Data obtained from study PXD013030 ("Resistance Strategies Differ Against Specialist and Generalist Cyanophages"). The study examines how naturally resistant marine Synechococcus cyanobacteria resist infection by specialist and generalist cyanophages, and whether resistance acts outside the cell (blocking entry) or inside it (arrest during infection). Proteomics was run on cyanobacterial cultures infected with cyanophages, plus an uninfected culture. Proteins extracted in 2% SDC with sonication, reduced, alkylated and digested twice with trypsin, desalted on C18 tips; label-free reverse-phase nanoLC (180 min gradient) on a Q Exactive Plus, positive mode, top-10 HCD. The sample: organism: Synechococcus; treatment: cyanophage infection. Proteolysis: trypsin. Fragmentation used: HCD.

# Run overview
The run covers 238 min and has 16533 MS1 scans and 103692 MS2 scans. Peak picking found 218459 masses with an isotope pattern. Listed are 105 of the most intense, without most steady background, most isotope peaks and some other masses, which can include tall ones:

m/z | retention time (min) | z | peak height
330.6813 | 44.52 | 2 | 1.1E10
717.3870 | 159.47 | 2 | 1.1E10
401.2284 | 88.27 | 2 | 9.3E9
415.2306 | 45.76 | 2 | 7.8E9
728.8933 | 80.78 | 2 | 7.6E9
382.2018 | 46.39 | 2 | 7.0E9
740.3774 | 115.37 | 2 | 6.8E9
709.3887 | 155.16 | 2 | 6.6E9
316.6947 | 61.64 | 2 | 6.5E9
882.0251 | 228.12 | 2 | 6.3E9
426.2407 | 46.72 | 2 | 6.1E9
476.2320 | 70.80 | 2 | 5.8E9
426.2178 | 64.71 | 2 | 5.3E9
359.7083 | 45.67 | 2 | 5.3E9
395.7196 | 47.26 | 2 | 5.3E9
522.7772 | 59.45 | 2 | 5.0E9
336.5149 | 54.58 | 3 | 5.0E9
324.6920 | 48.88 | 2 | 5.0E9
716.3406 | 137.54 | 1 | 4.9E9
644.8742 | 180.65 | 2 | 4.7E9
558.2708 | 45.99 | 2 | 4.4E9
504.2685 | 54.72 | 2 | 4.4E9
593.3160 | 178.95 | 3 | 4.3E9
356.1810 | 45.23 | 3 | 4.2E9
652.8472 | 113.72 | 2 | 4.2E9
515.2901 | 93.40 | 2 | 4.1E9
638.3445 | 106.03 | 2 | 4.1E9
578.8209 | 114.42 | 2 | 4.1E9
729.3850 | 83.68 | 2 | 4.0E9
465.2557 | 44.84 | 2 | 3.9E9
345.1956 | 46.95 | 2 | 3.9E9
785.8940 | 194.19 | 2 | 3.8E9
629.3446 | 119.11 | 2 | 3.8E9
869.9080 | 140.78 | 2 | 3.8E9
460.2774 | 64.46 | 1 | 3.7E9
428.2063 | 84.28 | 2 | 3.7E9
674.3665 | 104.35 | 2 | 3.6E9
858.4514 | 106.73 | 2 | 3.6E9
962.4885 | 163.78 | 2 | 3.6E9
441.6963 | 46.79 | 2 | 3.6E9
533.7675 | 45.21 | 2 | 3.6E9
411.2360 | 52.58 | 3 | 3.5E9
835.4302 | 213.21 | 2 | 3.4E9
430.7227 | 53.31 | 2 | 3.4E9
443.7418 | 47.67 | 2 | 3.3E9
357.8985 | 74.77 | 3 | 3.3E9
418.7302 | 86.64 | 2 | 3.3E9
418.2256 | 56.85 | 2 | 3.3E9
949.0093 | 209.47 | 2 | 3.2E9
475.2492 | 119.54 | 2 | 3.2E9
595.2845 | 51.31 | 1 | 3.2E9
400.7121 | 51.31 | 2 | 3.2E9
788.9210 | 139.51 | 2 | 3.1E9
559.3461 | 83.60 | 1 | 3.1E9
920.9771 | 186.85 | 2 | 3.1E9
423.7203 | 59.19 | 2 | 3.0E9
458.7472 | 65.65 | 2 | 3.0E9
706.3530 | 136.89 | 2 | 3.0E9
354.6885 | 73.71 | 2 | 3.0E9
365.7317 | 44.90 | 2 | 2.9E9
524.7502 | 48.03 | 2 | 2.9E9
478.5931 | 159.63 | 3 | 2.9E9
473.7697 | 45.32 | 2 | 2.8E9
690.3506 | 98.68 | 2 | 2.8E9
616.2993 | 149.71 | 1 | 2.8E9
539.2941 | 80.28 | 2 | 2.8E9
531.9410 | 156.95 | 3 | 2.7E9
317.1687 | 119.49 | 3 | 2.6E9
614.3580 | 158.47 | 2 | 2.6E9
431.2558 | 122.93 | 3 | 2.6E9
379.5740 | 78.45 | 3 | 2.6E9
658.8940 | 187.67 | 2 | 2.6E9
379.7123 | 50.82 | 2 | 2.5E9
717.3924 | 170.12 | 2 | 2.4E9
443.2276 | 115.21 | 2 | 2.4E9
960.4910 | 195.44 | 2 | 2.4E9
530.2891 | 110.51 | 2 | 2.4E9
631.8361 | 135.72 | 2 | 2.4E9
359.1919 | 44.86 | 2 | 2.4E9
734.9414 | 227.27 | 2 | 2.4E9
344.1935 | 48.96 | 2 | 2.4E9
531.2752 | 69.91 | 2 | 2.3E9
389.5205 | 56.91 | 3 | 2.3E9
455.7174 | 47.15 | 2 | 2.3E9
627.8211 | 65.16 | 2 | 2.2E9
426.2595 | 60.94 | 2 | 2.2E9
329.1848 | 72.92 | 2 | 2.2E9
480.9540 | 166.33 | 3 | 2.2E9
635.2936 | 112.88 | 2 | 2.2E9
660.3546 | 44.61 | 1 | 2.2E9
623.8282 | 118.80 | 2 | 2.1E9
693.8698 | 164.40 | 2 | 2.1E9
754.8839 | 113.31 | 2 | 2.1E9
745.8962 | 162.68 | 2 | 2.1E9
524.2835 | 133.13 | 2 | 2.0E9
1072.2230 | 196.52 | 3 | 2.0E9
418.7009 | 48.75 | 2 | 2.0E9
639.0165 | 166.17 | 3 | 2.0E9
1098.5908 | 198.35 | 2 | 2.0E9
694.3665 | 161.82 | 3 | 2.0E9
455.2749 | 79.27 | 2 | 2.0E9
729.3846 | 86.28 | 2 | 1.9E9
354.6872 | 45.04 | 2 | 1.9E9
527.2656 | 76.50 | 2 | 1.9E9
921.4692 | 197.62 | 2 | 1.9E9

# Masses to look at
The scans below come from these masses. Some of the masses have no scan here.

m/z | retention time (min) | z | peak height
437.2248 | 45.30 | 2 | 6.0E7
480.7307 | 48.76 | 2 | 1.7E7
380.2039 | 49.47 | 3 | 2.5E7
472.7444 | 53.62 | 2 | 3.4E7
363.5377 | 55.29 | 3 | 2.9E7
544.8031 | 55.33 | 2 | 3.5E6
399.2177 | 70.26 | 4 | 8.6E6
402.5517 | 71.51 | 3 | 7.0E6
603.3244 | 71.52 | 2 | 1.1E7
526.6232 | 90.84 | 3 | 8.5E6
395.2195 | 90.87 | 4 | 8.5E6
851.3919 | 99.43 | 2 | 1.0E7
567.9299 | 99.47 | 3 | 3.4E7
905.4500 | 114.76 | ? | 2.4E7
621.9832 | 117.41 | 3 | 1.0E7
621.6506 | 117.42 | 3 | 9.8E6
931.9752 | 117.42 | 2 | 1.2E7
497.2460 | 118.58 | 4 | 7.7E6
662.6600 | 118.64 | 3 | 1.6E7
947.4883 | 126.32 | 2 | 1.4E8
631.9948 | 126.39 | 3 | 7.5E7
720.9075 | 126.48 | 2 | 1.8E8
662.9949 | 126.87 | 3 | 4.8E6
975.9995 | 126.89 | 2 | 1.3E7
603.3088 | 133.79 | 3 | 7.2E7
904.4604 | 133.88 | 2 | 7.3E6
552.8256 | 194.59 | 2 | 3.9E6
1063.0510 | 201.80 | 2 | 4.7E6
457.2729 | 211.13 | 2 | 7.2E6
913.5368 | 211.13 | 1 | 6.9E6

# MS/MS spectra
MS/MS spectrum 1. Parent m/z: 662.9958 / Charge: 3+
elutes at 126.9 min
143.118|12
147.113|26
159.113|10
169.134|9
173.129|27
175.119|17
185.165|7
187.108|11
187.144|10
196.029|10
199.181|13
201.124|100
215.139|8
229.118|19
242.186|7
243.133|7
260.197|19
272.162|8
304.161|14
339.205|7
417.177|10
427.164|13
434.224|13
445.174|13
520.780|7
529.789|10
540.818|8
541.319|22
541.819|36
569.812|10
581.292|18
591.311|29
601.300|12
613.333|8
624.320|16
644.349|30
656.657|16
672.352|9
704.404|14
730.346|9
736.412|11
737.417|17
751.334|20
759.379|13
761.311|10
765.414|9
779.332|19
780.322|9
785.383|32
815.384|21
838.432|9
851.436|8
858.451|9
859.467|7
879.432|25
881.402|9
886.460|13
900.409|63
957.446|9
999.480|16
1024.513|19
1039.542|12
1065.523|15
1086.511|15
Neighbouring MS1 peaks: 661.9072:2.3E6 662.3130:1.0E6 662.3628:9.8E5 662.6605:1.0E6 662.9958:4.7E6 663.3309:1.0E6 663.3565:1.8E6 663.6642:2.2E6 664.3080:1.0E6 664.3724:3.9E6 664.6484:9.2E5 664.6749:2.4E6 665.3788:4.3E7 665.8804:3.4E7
Hits:
1. DLKKPGTC(cam)SVN(deam)GFFGTEK selected as M+1	likely, 70%
Fragment assignments:
147.113 y(1)+
201.124 a(2)+
229.118 b(2)+
339.205 b(3)-H2O+
434.224 y(4)+
581.292 y(5)+
601.300 b(11)++
624.320 y(17)+++
656.657 precursor-H2O+++
751.334 y(14)++
785.383 y(7)+
815.384 y(15)++
879.432 y(16)++
900.409 y(8)+
999.480 y(9)+
1086.511 y(10)+

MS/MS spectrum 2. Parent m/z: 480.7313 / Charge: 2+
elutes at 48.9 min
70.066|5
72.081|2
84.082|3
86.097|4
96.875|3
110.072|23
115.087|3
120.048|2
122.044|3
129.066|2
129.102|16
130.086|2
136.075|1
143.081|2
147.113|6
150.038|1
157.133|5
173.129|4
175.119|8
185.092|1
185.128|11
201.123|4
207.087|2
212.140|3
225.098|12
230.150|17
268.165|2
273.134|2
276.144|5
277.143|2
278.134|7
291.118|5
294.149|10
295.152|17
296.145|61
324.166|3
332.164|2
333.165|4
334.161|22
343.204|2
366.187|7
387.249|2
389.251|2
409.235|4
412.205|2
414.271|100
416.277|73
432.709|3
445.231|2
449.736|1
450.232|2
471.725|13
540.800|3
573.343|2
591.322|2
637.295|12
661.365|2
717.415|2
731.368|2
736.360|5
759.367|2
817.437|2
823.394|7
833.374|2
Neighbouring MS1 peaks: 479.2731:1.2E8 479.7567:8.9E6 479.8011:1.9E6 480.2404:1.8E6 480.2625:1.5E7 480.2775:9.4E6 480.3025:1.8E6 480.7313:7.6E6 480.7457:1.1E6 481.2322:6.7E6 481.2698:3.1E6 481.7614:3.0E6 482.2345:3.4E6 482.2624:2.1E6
Hits:
1. HSVPYSDR	probable, 90%
Fragment assignments:
70.066 Imm-P
72.081 Imm-V
110.072 Imm-H
136.075 Imm-Y
175.119 y(1)+
207.087 b(2)-H2O+
225.098 b(2)+
324.166 b(3)+
412.205 y(7)++
471.725 precursor-H2O++
637.295 y(5)+
736.360 y(6)+
823.394 y(7)+

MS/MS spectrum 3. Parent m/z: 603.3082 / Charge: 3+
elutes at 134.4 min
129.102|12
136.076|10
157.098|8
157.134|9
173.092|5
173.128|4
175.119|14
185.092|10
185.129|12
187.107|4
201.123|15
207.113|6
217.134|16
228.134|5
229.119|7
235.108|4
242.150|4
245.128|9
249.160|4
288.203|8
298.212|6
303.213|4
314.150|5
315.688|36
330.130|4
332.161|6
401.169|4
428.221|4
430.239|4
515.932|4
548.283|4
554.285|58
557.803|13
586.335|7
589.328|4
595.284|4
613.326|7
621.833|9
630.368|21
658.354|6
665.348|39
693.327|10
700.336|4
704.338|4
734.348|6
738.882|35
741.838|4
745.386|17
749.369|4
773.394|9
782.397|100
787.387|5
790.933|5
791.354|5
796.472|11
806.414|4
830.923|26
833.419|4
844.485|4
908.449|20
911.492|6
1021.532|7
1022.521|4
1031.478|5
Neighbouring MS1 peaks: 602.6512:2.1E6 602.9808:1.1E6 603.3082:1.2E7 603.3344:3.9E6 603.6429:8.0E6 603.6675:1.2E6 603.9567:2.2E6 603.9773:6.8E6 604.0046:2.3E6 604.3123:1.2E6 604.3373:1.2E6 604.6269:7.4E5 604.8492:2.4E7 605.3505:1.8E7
Hits:
1. FPSFSQGLAQDPTTRR	confident, 99%
Fragment assignments:
157.098 internal PS-CO
157.134 internal LA-CO
175.119 y(1)+
185.092 internal PS
185.129 internal LA
207.113 internal SF-CO
217.134 a(2)+
235.108 internal SF
242.150 internal GLA
245.128 b(2)+
314.150 b(3)-H2O+
315.688 y(5)++
332.161 b(3)+
428.221 y(7)-H2O++
554.285 y(15)+++
557.803 y(10)++
621.833 y(11)++
630.368 y(5)+
665.348 y(12)++
738.882 y(13)++
773.394 y(14)-H2O++
782.397 y(14)++
830.923 y(15)++

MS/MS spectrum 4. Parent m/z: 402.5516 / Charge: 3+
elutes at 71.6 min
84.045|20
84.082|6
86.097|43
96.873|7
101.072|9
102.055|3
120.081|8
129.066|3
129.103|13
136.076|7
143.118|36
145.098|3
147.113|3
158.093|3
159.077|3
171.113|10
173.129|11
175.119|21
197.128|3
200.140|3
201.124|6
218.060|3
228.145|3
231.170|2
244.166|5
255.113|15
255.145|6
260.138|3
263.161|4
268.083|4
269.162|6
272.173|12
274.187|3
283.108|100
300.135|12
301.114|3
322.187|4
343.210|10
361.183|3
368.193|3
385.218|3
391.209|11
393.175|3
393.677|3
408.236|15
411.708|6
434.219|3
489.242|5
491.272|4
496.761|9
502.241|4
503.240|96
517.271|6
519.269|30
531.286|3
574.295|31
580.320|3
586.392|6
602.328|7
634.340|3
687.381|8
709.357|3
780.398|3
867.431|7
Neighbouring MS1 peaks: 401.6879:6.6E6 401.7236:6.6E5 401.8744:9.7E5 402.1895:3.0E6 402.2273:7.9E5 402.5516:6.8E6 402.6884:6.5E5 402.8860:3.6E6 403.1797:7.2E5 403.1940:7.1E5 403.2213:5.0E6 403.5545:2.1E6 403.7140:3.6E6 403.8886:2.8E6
Hits:
1. RAYQLGDQVR	confident, 99%
Fragment assignments:
84.045 Imm-Q-NH3
86.097 Imm-L/I
101.072 Imm-Q
136.076 Imm-Y
158.093 y(1)-NH3+
175.119 y(1)+
228.145 b(2)+
260.138 b(4)++
274.187 y(2)+
301.114 internal GDQ
385.218 y(3)-NH3+
391.209 b(3)+
491.272 a(4)+
502.241 b(4)-NH3+
517.271 y(4)+
519.269 b(4)+
574.295 y(5)+
687.381 y(6)+

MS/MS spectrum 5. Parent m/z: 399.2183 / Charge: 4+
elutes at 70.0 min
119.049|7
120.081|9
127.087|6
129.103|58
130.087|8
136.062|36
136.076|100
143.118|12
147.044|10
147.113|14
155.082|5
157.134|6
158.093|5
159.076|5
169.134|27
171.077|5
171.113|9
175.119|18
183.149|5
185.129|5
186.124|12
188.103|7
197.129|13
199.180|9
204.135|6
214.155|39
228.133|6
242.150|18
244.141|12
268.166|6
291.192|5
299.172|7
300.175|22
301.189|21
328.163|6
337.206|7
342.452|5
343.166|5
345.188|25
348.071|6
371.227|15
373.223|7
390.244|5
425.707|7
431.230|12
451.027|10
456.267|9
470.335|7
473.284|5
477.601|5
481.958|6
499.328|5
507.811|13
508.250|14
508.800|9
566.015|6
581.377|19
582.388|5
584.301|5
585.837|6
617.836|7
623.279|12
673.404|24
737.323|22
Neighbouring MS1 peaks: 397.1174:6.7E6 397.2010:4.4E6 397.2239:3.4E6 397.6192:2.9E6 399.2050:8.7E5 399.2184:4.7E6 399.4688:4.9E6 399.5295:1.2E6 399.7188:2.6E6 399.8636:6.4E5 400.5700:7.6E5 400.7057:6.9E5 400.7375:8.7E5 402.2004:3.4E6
Hits:
1. YPVAM(ox)ASGKPFKPGK	confident, 99%
Fragment assignments:
120.081 Imm-F
129.103 y(1)-H2O+
130.087 y(1)-NH3+
136.076 Imm-Y
147.113 y(1)+
186.124 y(2)-H2O+
204.135 y(2)+
268.166 internal PVA
301.189 y(3)+
337.206 y(6)++
373.223 internal KPF
431.230 b(4)+
473.284 y(9)++
477.601 y(14)+++
508.800 y(10)++
585.837 y(12)-CH4SO++
617.836 y(12)++
673.404 y(6)+

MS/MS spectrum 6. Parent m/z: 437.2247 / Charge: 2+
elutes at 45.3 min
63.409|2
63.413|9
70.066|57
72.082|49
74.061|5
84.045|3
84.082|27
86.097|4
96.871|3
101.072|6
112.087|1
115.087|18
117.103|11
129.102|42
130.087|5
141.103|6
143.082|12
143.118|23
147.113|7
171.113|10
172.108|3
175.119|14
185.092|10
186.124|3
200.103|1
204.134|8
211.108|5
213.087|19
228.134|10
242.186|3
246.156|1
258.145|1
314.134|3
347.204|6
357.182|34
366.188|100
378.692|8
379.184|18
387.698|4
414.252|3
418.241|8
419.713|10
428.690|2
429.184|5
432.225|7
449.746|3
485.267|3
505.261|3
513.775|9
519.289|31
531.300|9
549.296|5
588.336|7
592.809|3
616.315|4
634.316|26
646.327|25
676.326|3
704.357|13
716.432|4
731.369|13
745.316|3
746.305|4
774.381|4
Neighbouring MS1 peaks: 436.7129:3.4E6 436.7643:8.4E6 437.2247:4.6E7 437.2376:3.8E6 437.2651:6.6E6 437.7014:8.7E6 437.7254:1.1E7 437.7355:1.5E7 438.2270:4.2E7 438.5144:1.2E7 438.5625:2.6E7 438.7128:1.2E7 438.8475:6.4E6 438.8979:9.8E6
Hits:
1. AAPDTATAR	confident, 99%
Fragment assignments:
70.066 Imm-P
74.061 Imm-T
112.087 Imm-R-NH3
115.087 a(2)+
143.082 b(2)+
175.119 y(1)+
185.092 internal PD-CO
213.087 internal PD
246.156 y(2)+
314.134 internal PDT
347.204 y(3)+
357.182 y(7)-H2O++
366.188 y(7)++
418.241 y(4)+
519.289 y(5)+
634.316 y(6)+
731.369 y(7)+

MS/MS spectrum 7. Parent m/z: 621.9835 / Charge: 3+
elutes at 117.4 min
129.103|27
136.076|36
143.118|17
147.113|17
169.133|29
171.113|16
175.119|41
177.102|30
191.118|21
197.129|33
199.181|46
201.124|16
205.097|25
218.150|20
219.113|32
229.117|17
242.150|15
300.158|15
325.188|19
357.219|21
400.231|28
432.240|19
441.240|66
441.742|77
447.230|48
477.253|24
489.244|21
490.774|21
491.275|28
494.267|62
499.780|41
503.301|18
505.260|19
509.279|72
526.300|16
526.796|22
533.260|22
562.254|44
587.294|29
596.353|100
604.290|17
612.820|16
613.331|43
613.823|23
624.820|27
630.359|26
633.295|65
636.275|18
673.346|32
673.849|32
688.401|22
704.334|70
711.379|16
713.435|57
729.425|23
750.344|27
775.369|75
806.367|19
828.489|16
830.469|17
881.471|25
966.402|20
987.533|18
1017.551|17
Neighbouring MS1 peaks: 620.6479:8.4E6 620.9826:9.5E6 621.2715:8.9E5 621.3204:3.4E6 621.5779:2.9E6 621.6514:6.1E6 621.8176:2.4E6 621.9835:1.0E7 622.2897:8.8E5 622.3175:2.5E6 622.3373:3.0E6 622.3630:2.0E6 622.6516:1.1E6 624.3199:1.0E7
Hits:
1. AFVEAPPPGQSADPVPQR selected as M+1	probable, 90%
Fragment assignments:
175.119 y(1)+
191.118 a(2)+
219.113 b(2)+
400.231 y(3)+
596.353 y(5)+
624.820 y(12)++
673.346 y(13)++
673.849 y(13)++ isotope
711.379 y(6)+

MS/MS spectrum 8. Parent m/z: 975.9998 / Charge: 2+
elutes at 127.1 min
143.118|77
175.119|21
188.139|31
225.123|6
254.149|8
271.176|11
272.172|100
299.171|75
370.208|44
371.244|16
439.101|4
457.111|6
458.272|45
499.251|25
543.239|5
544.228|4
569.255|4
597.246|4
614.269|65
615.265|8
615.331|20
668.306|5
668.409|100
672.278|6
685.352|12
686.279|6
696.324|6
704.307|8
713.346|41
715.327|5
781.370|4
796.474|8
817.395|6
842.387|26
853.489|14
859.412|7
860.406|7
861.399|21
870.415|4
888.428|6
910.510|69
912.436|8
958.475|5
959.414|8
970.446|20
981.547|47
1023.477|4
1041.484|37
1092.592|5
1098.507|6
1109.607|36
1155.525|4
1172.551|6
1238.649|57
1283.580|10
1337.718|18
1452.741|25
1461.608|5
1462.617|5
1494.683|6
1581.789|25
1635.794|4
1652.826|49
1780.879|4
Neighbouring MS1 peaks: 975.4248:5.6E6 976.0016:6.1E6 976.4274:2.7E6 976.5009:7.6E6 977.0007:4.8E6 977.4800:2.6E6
Hits:
1. (cam)-IQAEDVEQAGGQPISVPR	probable, 85%
Fragment assignments:
143.118 a(1)+
175.119 y(1)+
271.176 a(2)+
272.172 y(2)+
299.171 b(2)+
370.208 b(3)+
371.244 y(3)+
458.272 y(4)+
499.251 b(4)+
597.246 b(5)-NH3+
668.409 y(6)+
685.352 a(6)+
696.324 b(6)-NH3+
713.346 b(6)+
796.474 y(7)+
842.387 b(7)+
853.489 y(8)+
910.510 y(9)+
970.446 b(8)+
981.547 y(10)+
1023.477 b(9)-H2O+
1041.484 b(9)+
1098.507 b(10)+
1109.607 y(11)+
1155.525 b(11)+
1238.649 y(12)+
1283.580 b(12)+
1337.718 y(13)+
1452.741 y(14)+
1581.789 y(15)+
1635.794 y(16)-NH3+
1652.826 y(16)+
1780.879 y(17)+

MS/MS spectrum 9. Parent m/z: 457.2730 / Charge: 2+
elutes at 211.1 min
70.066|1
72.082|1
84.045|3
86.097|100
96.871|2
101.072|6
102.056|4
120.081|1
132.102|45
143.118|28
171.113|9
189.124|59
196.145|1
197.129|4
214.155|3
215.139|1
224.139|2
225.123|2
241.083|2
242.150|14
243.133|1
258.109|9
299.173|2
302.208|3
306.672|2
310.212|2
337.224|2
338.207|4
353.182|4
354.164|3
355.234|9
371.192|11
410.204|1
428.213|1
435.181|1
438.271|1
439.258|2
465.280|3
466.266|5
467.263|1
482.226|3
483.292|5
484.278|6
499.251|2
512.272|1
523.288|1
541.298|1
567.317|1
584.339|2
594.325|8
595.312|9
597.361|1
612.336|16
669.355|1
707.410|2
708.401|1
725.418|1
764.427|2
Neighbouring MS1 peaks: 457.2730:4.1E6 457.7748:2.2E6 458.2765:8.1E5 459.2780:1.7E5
Hits:
1. QLLQELGL	confident, 99%
Fragment assignments:
84.045 Imm-E-H2O
86.097 Imm-L/I
101.072 a(1)+
102.056 Imm-E
132.102 y(1)+
171.113 y(2)-H2O+
189.124 y(2)+
214.155 a(2)+
215.139 internal EL-CO
224.139 b(2)-H2O+
225.123 b(2)-NH3+
242.150 b(2)+
243.133 internal EL
258.109 internal QE
302.208 y(3)+
337.224 b(3)-H2O+
338.207 b(3)-NH3+
353.182 internal LQE-H2O
355.234 b(3)+
371.192 internal LQE
428.213 internal QELG
465.280 b(4)-H2O+
466.266 b(4)-NH3+
483.292 b(4)+
484.278 internal LLQE
541.298 y(5)-H2O+
584.339 a(5)+
594.325 b(5)-H2O+
595.312 b(5)-NH3+
612.336 b(5)+
707.410 b(6)-H2O+
725.418 b(6)+
764.427 b(7)-H2O+

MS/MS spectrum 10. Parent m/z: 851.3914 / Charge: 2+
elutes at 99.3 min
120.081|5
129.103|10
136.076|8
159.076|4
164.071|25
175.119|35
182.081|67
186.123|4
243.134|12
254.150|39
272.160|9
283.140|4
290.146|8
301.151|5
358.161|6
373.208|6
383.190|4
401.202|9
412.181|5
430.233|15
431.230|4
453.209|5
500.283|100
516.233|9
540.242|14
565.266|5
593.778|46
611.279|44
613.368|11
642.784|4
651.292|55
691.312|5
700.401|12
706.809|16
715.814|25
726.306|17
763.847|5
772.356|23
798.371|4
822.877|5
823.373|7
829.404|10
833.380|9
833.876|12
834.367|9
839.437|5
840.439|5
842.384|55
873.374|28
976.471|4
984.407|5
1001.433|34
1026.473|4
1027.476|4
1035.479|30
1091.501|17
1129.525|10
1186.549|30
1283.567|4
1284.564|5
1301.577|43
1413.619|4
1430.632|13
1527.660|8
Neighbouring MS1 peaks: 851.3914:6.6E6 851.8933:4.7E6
Hits:
1. GTLEN(deam)GKQFDASYDR	confident, 99%
Fragment assignments:
120.081 Imm-F
136.076 Imm-Y
159.076 b(2)+
175.119 y(1)+
186.123 internal GK
243.134 internal LE
254.150 b(3)-H2O+
272.160 b(3)+
290.146 y(2)+
301.151 internal N(deam)GK
358.161 internal LEN(deam)
373.208 a(4)+
383.190 b(4)-H2O+
401.202 b(4)+
453.209 y(3)+
516.233 b(5)+
540.242 y(4)+
565.266 y(9)++
593.778 y(10)++
611.279 y(5)+
642.784 y(11)-NH3++
651.292 y(11)++
715.814 y(12)++
726.306 y(6)+
763.847 y(13)-NH3++
772.356 y(13)++
822.877 y(14)++
823.373 y(14)++ isotope
829.404 b(8)+
842.384 precursor-H2O++
873.374 y(7)+
976.471 b(9)+
984.407 y(8)-NH3+
1001.433 y(8)+
1091.501 b(10)+
1129.525 y(9)+
1186.549 y(10)+
1283.567 y(11)-H2O+
1284.564 y(11)-H2O+ isotope
1301.577 y(11)+
1527.660 b(14)+

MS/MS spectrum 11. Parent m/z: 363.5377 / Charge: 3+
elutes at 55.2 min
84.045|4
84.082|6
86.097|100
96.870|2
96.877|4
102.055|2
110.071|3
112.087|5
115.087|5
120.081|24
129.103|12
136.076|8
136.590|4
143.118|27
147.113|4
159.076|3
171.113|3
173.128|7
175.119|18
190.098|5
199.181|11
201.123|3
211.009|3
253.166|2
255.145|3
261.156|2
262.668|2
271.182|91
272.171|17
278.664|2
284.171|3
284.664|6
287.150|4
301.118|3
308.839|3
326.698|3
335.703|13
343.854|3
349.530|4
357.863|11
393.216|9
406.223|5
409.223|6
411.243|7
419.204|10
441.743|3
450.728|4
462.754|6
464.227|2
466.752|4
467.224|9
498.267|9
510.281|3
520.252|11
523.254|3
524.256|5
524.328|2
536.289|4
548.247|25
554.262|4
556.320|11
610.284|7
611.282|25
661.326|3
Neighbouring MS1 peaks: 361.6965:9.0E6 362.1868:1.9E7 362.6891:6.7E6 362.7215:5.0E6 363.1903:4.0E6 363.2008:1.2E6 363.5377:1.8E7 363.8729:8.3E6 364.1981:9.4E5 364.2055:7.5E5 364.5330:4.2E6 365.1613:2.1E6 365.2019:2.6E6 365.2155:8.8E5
Hits:
1. FRDEIRPR	confident, 99%
Fragment assignments:
84.045 Imm-E-H2O
86.097 Imm-L/I
102.055 Imm-E
112.087 Imm-R-NH3
120.081 Imm-F
136.590 y(2)++
175.119 y(1)+
255.145 y(2)-NH3+
262.668 y(4)-NH3++
271.182 y(4)++
272.171 y(2)+
287.150 b(2)-NH3+
326.698 y(5)-H2O++
335.703 y(5)++
357.863 precursor-NH3+++
393.216 y(6)++
409.223 b(6)++
411.243 y(3)-NH3+
419.204 b(3)+
462.754 y(7)-NH3++
520.252 a(4)+
524.328 y(4)-NH3+
548.247 b(4)+
661.326 b(5)+

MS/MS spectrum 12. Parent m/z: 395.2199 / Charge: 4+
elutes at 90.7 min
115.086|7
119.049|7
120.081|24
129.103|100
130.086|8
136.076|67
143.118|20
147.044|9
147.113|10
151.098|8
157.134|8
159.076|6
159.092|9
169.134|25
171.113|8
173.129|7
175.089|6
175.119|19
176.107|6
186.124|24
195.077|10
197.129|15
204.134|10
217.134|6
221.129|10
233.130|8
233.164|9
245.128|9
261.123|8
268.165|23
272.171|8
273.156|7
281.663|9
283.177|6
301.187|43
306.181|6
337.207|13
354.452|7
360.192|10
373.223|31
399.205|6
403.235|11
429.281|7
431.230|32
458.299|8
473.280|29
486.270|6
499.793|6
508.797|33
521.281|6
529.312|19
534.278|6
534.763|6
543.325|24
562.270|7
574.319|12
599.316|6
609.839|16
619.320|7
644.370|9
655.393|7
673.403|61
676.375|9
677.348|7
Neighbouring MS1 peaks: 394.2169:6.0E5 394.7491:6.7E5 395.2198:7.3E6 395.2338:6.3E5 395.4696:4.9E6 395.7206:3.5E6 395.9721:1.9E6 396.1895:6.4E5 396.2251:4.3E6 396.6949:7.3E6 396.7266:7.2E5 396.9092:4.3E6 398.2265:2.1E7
Compared with scan 5, the neutral mass is about 15.99 Da lighter. Recurring here: scan 5's b(4)+, y(1)+, y(2)+, y(3)+, y(6)+, y(6)++, y(9)++ and y(10)++. Shifted by that mass, divided by the ion's charge: that scan's y(12)++ to 609.839.
Hits:
1. YPVAMASGKPFKPGK	confident, 99%
Fragment assignments:
120.081 Imm-F
129.103 y(1)-H2O+
130.086 y(1)-NH3+
136.076 Imm-Y
143.118 internal VA-CO
147.113 y(1)+
151.098 y(3)++
159.076 internal AS
169.134 internal PV-CO
171.113 internal VA
186.124 y(2)-H2O+
197.129 internal PV
204.134 y(2)+
217.134 internal PF-CO
233.130 a(2)+
245.128 internal PF
261.123 b(2)+
268.165 internal PVA
273.156 internal SGK
283.177 y(3)-H2O+
301.187 y(3)+
337.207 y(6)++
354.452 y(14)++++
360.192 b(3)+
373.223 internal KPF
399.205 internal PVAM
403.235 a(4)+
429.281 y(4)+
431.230 b(4)+
473.280 y(9)++
499.793 y(10)-H2O++
508.797 y(10)++
534.278 a(5)+
562.270 b(5)+
574.319 y(11)++
609.839 y(12)++
673.403 y(6)+

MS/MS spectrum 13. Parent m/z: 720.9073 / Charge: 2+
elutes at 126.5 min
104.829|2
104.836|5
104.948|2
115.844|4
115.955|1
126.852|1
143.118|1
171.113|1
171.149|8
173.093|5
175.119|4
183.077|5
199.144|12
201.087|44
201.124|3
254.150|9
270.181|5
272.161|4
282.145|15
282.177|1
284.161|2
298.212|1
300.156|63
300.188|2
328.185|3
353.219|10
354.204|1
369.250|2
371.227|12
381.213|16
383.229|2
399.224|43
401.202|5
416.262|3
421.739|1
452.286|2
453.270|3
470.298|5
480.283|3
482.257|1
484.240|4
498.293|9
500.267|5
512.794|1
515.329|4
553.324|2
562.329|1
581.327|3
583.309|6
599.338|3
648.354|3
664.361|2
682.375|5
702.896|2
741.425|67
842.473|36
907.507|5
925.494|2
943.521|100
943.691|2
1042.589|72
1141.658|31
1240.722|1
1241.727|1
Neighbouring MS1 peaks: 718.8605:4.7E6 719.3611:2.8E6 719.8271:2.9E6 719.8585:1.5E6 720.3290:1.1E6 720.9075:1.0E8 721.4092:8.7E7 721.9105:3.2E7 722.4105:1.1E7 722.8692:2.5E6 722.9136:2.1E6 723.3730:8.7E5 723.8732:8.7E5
Hits:
1. EAVVVTTPEVAAVR	confident, 99%
Fragment assignments:
143.118 internal AV-CO
171.113 internal AV
171.149 internal VV-CO
173.093 a(2)+
175.119 y(1)+
183.077 b(2)-H2O+
199.144 internal VV
201.087 b(2)+
201.124 internal VT
270.181 internal AVV
272.161 a(3)+
282.145 b(3)-H2O+
298.212 internal VVV
300.156 b(3)+
369.250 internal AVVV
371.227 a(4)+
381.213 b(4)-H2O+
399.224 b(4)+
416.262 y(4)+
421.739 y(8)++
470.298 a(5)+
480.283 b(5)-H2O+
498.293 b(5)+
512.794 y(10)-H2O++
515.329 y(5)+
562.329 y(11)-H2O++
581.327 b(6)-H2O+
599.338 b(6)+
682.375 b(7)-H2O+
741.425 y(7)+
842.473 y(8)+
943.521 y(9)+
1042.589 y(10)+
1141.658 y(11)+
1240.722 y(12)+
1241.727 y(12)+ isotope

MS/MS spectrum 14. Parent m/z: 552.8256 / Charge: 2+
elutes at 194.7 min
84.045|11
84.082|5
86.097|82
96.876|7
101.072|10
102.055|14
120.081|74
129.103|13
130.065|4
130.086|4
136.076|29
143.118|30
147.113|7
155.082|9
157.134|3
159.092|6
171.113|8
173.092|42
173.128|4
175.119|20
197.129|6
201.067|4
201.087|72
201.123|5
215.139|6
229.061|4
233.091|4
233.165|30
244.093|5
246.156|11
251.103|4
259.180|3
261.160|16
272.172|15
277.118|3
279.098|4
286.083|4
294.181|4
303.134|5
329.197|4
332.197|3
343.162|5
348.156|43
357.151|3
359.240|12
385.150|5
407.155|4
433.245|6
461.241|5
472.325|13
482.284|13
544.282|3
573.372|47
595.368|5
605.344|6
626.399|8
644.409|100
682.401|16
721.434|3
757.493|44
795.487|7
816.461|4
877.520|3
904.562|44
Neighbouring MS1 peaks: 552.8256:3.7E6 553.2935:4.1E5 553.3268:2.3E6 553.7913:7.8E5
Hits:
1. AEFLATLLAR	confident, 99%
Fragment assignments:
84.045 Imm-E-H2O
86.097 Imm-L/I
102.055 Imm-E
120.081 Imm-F
173.092 a(2)+
175.119 y(1)+
197.129 internal TL-H2O
201.087 b(2)+
215.139 internal TL
233.165 internal FL-CO
246.156 y(2)+
261.160 internal FL
277.118 internal EF
332.197 internal FLA
348.156 b(3)+
359.240 y(3)+
433.245 a(4)+
461.241 b(4)+
472.325 y(4)+
573.372 y(5)+
626.399 y(6)-H2O+
644.409 y(6)+
757.493 y(7)+
904.562 y(8)+
Likely interfering peptide: YDQLNDLLSLGLHR (3+, m/z 552.96): b(2)+ 279.098, b(3)+ 407.155, y(4)+ 482.284, y(5)+ 595.368, y(6)+ 682.401, y(7)+ 795.487

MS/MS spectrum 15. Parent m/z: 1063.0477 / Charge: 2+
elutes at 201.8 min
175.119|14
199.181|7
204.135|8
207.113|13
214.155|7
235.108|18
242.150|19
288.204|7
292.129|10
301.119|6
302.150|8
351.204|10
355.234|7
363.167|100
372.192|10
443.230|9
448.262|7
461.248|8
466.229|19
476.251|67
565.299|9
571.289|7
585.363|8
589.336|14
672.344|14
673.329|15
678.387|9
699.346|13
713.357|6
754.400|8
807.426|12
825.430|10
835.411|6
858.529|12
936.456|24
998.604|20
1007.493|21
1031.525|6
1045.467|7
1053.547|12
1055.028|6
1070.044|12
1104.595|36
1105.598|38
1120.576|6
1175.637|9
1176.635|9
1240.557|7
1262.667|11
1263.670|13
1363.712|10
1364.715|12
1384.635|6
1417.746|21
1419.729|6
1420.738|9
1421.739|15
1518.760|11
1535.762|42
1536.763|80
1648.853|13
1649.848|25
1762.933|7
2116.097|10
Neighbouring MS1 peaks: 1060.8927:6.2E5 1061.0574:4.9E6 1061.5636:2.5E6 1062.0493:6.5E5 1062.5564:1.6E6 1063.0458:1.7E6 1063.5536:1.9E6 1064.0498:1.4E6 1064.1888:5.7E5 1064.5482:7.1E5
Hits:
1. AYQLIN(deam)GTSAPSIELVDFGK selected as M+1	probable, 90%
Fragment assignments:
204.135 y(2)+
207.113 a(2)+
214.155 internal QL-CO
235.108 b(2)+
242.150 internal QL
292.129 internal YQ
351.204 y(3)+
355.234 internal QLI
363.167 b(3)+
466.229 y(4)+
476.251 b(4)+
565.299 y(5)+
589.336 b(5)+
678.387 y(6)+
807.426 y(7)+
1053.547 precursor-H2O++
1104.595 y(10)+
1105.598 y(10)+ isotope
1175.637 y(11)+
1176.635 y(11)+ isotope
1262.667 y(12)+
1263.670 y(12)+ isotope
1363.712 y(13)+
1364.715 y(13)+ isotope
1420.738 y(14)+
1421.739 y(14)+ isotope
1535.762 y(15)+
1536.763 y(15)+ isotope
1648.853 y(16)+
1649.848 y(16)+ isotope

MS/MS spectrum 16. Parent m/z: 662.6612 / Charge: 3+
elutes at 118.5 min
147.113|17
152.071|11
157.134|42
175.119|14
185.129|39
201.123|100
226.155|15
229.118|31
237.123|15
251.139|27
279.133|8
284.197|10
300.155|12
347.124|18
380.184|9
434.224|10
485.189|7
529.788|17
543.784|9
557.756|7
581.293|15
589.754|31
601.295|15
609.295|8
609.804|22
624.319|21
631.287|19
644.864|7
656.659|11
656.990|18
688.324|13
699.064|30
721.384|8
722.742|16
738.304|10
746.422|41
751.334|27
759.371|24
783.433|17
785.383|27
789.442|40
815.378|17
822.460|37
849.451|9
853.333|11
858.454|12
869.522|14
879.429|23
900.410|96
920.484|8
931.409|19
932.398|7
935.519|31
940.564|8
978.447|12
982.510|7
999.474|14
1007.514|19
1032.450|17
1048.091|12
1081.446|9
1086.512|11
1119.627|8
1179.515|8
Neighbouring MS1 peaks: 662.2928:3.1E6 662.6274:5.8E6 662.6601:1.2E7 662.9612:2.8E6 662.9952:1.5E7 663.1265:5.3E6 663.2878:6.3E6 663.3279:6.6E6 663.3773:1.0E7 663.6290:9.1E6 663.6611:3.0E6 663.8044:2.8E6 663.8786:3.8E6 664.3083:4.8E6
Hits:
1. DLKKPGTC(cam)SVN(deam)GFFGTEK	confident, 99%
Fragment assignments:
147.113 y(1)+
201.123 a(2)+
229.118 b(2)+
434.224 y(4)+
543.784 b(10)++
581.293 y(5)+
601.295 b(11)++
624.319 y(17)+++
656.659 precursor-H2O+++
656.990 precursor-NH3+++
751.334 y(14)++
785.383 y(7)+
815.378 y(15)++
879.429 y(16)++
900.410 y(8)+
999.474 y(9)+
1086.512 y(10)+

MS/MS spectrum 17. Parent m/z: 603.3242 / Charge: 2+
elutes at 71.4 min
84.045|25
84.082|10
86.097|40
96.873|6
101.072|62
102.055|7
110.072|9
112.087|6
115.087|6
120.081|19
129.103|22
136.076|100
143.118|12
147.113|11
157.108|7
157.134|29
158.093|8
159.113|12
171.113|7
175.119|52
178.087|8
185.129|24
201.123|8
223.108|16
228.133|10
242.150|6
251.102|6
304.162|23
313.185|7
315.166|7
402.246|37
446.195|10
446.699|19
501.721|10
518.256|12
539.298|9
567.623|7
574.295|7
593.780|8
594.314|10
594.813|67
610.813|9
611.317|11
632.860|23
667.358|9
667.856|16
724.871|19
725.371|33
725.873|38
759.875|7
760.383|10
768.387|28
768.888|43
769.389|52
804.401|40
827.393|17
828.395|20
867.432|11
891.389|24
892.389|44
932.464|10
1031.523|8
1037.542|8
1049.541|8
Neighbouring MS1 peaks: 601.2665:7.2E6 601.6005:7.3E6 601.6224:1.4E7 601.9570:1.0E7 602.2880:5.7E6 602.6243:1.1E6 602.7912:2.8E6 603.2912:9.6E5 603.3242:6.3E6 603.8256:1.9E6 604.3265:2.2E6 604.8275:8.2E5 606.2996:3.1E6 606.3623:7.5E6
Hits:
1. RAYQLGDQVR	confident, 98%
Fragment assignments:
84.045 Imm-Q-NH3
86.097 Imm-L/I
101.072 Imm-Q
112.087 Imm-R-NH3
136.076 Imm-Y
157.108 y(1)-H2O+
158.093 y(1)-NH3+
175.119 y(1)+
402.246 y(3)+
574.295 y(5)+
594.314 precursor-H2O++
594.813 precursor-NH3++
804.401 b(7)+
932.464 b(8)+
1031.523 b(9)+
1049.541 y(9)+

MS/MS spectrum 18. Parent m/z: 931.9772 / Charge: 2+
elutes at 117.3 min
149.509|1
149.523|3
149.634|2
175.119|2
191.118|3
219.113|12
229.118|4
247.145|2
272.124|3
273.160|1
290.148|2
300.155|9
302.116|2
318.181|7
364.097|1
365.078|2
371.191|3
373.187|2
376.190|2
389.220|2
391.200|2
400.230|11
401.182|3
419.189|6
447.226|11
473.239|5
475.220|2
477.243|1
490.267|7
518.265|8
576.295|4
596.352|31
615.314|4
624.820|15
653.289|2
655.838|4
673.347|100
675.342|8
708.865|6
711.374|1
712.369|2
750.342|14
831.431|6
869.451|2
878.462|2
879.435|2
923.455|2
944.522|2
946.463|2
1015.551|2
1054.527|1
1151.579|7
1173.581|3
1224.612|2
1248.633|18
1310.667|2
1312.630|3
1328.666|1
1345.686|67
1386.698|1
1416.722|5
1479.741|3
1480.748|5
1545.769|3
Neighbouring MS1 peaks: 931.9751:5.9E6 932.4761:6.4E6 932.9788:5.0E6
Hits:
1. AFVEAPPPGQSADPVPQR	confident, 99%
Fragment assignments:
175.119 y(1)+
191.118 a(2)+
219.113 b(2)+
229.118 internal VE
247.145 internal FV
300.155 internal VEA
318.181 b(3)+
400.230 y(3)+
447.226 b(4)+
477.243 internal PPPGQ
490.267 a(5)+
518.265 b(5)+
576.295 y(11)++
596.352 y(5)+
615.314 b(6)+
624.820 y(12)++
673.347 y(13)++
708.865 y(14)++
711.374 y(6)+
712.369 b(7)+
869.451 y(8)+
923.455 precursor-NH3++
1054.527 y(10)+
1151.579 y(11)+
1248.633 y(12)+
1328.666 y(13)-NH3+
1345.686 y(13)+
1416.722 y(14)+
1545.769 y(15)+

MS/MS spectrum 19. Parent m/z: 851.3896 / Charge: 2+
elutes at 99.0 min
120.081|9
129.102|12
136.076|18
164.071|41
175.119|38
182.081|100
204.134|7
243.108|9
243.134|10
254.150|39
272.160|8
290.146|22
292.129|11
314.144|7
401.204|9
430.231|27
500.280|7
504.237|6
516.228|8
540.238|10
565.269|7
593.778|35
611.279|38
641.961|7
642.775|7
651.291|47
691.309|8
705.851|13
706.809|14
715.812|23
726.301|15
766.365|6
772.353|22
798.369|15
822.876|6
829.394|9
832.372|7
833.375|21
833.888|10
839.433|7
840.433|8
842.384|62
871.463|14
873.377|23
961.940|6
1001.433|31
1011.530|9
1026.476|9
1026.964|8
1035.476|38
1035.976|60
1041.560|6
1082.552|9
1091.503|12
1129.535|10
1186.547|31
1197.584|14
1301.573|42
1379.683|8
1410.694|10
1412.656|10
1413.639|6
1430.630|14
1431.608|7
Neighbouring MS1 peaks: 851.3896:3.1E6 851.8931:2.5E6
Same precursor as scan 10 and at about the same time. The peaks in common include that scan's y(9)++, y(10)+, y(10)++, y(11)+, y(11)++, y(12)++, y(13)++ and y(14)++.
Hits:
1. GTLEN(deam)GKQFDASYDR	confident, 99%
Fragment assignments:
120.081 Imm-F
136.076 Imm-Y
175.119 y(1)+
243.134 internal LE
254.150 b(3)-H2O+
272.160 b(3)+
290.146 y(2)+
401.204 b(4)+
516.228 b(5)+
540.238 y(4)+
565.269 y(9)++
593.778 y(10)++
611.279 y(5)+
642.775 y(11)-NH3++
651.291 y(11)++
706.809 b(13)++
715.812 y(12)++
726.301 y(6)+
772.353 y(13)++
822.876 y(14)++
829.394 b(8)+
842.384 precursor-H2O++
873.377 y(7)+
1001.433 y(8)+
1091.503 b(10)+
1129.535 y(9)+
1186.547 y(10)+
1301.573 y(11)+
1430.630 y(12)+

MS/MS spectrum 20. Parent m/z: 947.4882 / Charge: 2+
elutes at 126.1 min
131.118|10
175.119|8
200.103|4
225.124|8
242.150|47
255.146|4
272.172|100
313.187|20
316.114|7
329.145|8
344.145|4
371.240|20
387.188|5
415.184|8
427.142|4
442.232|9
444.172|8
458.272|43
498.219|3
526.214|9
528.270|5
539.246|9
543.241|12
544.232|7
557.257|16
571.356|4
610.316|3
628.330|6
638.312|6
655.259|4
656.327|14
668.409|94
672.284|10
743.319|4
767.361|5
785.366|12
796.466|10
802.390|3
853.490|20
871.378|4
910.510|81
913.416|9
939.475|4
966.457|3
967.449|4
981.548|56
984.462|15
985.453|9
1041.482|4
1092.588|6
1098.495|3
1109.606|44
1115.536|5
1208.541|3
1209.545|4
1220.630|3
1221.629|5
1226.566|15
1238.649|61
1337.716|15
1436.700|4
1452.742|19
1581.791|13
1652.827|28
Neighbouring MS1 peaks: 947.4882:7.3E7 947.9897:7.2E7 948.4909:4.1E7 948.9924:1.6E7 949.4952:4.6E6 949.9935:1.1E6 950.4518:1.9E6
Compared with scan 8, this peptide measures about 57.02 Da lighter. The peaks in common include that scan's y(9)+, y(10)+, y(11)+, y(12)+, y(13)+, y(14)+, y(15)+ and y(16)+. Moved by the same mass: that scan's b(2)+ to 242.150, b(3)+ to 313.187, b(4)+ to 442.232, b(6)+ to 656.327, b(7)+ to 785.366.
Hits:
1. IQAEDVEQAGGQPISVPR	confident, 99%
Fragment assignments:
175.119 y(1)+
200.103 internal QA
225.124 b(2)-NH3+
242.150 b(2)+
255.146 y(2)-NH3+
272.172 y(2)+
313.187 b(3)+
316.114 internal AED
329.145 internal QAE
344.145 internal EDV
371.240 y(3)+
415.184 internal AEDV
442.232 b(4)+
444.172 internal QAED
458.272 y(4)+
539.246 b(5)-H2O+
557.257 b(5)+
571.356 y(5)+
628.330 a(6)+
638.312 b(6)-H2O+
656.327 b(6)+
668.409 y(6)+
767.361 b(7)-H2O+
785.366 b(7)+
796.466 y(7)+
853.490 y(8)+
910.510 y(9)+
966.457 b(9)-H2O+
981.548 y(10)+
984.462 b(9)+
1041.482 b(10)+
1092.588 y(11)-NH3+
1109.606 y(11)+
1209.545 b(12)-NH3+
1220.630 y(12)-H2O+
1221.629 y(12)-NH3+
1226.566 b(12)+
1238.649 y(12)+
1337.716 y(13)+
1436.700 b(14)+
1452.742 y(14)+
1581.791 y(15)+
1652.827 y(16)+

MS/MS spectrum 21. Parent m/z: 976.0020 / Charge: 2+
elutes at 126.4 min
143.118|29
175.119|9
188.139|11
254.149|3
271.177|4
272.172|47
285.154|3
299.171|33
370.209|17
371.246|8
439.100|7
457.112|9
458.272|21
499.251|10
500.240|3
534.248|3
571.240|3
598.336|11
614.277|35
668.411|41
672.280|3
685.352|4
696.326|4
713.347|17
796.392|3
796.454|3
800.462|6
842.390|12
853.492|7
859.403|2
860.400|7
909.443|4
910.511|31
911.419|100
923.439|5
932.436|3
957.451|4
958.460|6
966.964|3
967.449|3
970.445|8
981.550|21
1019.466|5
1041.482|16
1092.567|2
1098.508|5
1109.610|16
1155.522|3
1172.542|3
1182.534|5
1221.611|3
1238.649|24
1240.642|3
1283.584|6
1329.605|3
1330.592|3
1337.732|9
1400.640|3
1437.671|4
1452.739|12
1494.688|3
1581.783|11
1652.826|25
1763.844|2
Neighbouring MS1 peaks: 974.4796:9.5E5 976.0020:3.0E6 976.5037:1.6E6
Same precursor as scan 8. Shared peaks include that scan's y(9)+, y(10)+, y(11)+, y(12)+, y(13)+, y(14)+, y(15)+ and y(16)+.
Hits:
1. (cam)-IQAEDVEQAGGQPISVPR	likely, 70%
Fragment assignments:
143.118 a(1)+
175.119 y(1)+
271.177 a(2)+
272.172 y(2)+
299.171 b(2)+
370.209 b(3)+
371.246 y(3)+
458.272 y(4)+
499.251 b(4)+
614.277 b(5)+
668.411 y(6)+
685.352 a(6)+
696.326 b(6)-NH3+
713.347 b(6)+
842.390 b(7)+
853.492 y(8)+
910.511 y(9)+
970.445 b(8)+
981.550 y(10)+
1041.482 b(9)+
1098.508 b(10)+
1109.610 y(11)+
1155.522 b(11)+
1221.611 y(12)-NH3+
1238.649 y(12)+
1283.584 b(12)+
1337.732 y(13)+
1452.739 y(14)+
1581.783 y(15)+
1652.826 y(16)+
1763.844 y(17)-NH3+

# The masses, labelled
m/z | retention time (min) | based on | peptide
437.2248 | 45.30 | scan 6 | AAPDTATAR
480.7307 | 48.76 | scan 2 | HSVPYSDR
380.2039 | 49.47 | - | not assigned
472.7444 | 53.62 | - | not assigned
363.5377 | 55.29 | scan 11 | FRDEIRPR
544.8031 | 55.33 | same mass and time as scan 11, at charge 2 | FRDEIRPR
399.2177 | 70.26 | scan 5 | YPVAM(ox)ASGKPFKPGK
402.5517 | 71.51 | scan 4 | RAYQLGDQVR
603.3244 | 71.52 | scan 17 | RAYQLGDQVR
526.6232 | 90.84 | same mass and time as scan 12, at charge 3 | YPVAMASGKPFKPGK
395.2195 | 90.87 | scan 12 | YPVAMASGKPFKPGK
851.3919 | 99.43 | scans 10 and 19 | GTLEN(deam)GKQFDASYDR
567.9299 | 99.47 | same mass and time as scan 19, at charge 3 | GTLEN(deam)GKQFDASYDR
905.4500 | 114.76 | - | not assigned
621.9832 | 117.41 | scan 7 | AFVEAPPPGQSADPVPQR selected as M+1
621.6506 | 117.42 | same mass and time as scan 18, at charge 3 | AFVEAPPPGQSADPVPQR
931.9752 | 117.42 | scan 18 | AFVEAPPPGQSADPVPQR
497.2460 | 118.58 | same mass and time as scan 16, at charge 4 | DLKKPGTC(cam)SVN(deam)GFFGTEK
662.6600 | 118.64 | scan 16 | DLKKPGTC(cam)SVN(deam)GFFGTEK
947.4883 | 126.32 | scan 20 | IQAEDVEQAGGQPISVPR
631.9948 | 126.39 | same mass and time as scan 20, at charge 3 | IQAEDVEQAGGQPISVPR
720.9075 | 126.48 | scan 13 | EAVVVTTPEVAAVR
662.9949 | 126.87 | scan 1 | DLKKPGTC(cam)SVN(deam)GFFGTEK selected as M+1 (uncertain)
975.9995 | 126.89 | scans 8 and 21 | (cam)-IQAEDVEQAGGQPISVPR
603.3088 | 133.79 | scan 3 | FPSFSQGLAQDPTTRR
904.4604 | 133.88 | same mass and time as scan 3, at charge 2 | FPSFSQGLAQDPTTRR
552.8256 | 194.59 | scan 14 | AEFLATLLAR
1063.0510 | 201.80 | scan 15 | AYQLIN(deam)GTSAPSIELVDFGK selected as M+1
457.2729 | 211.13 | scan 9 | QLLQELGL
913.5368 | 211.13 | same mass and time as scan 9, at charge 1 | QLLQELGL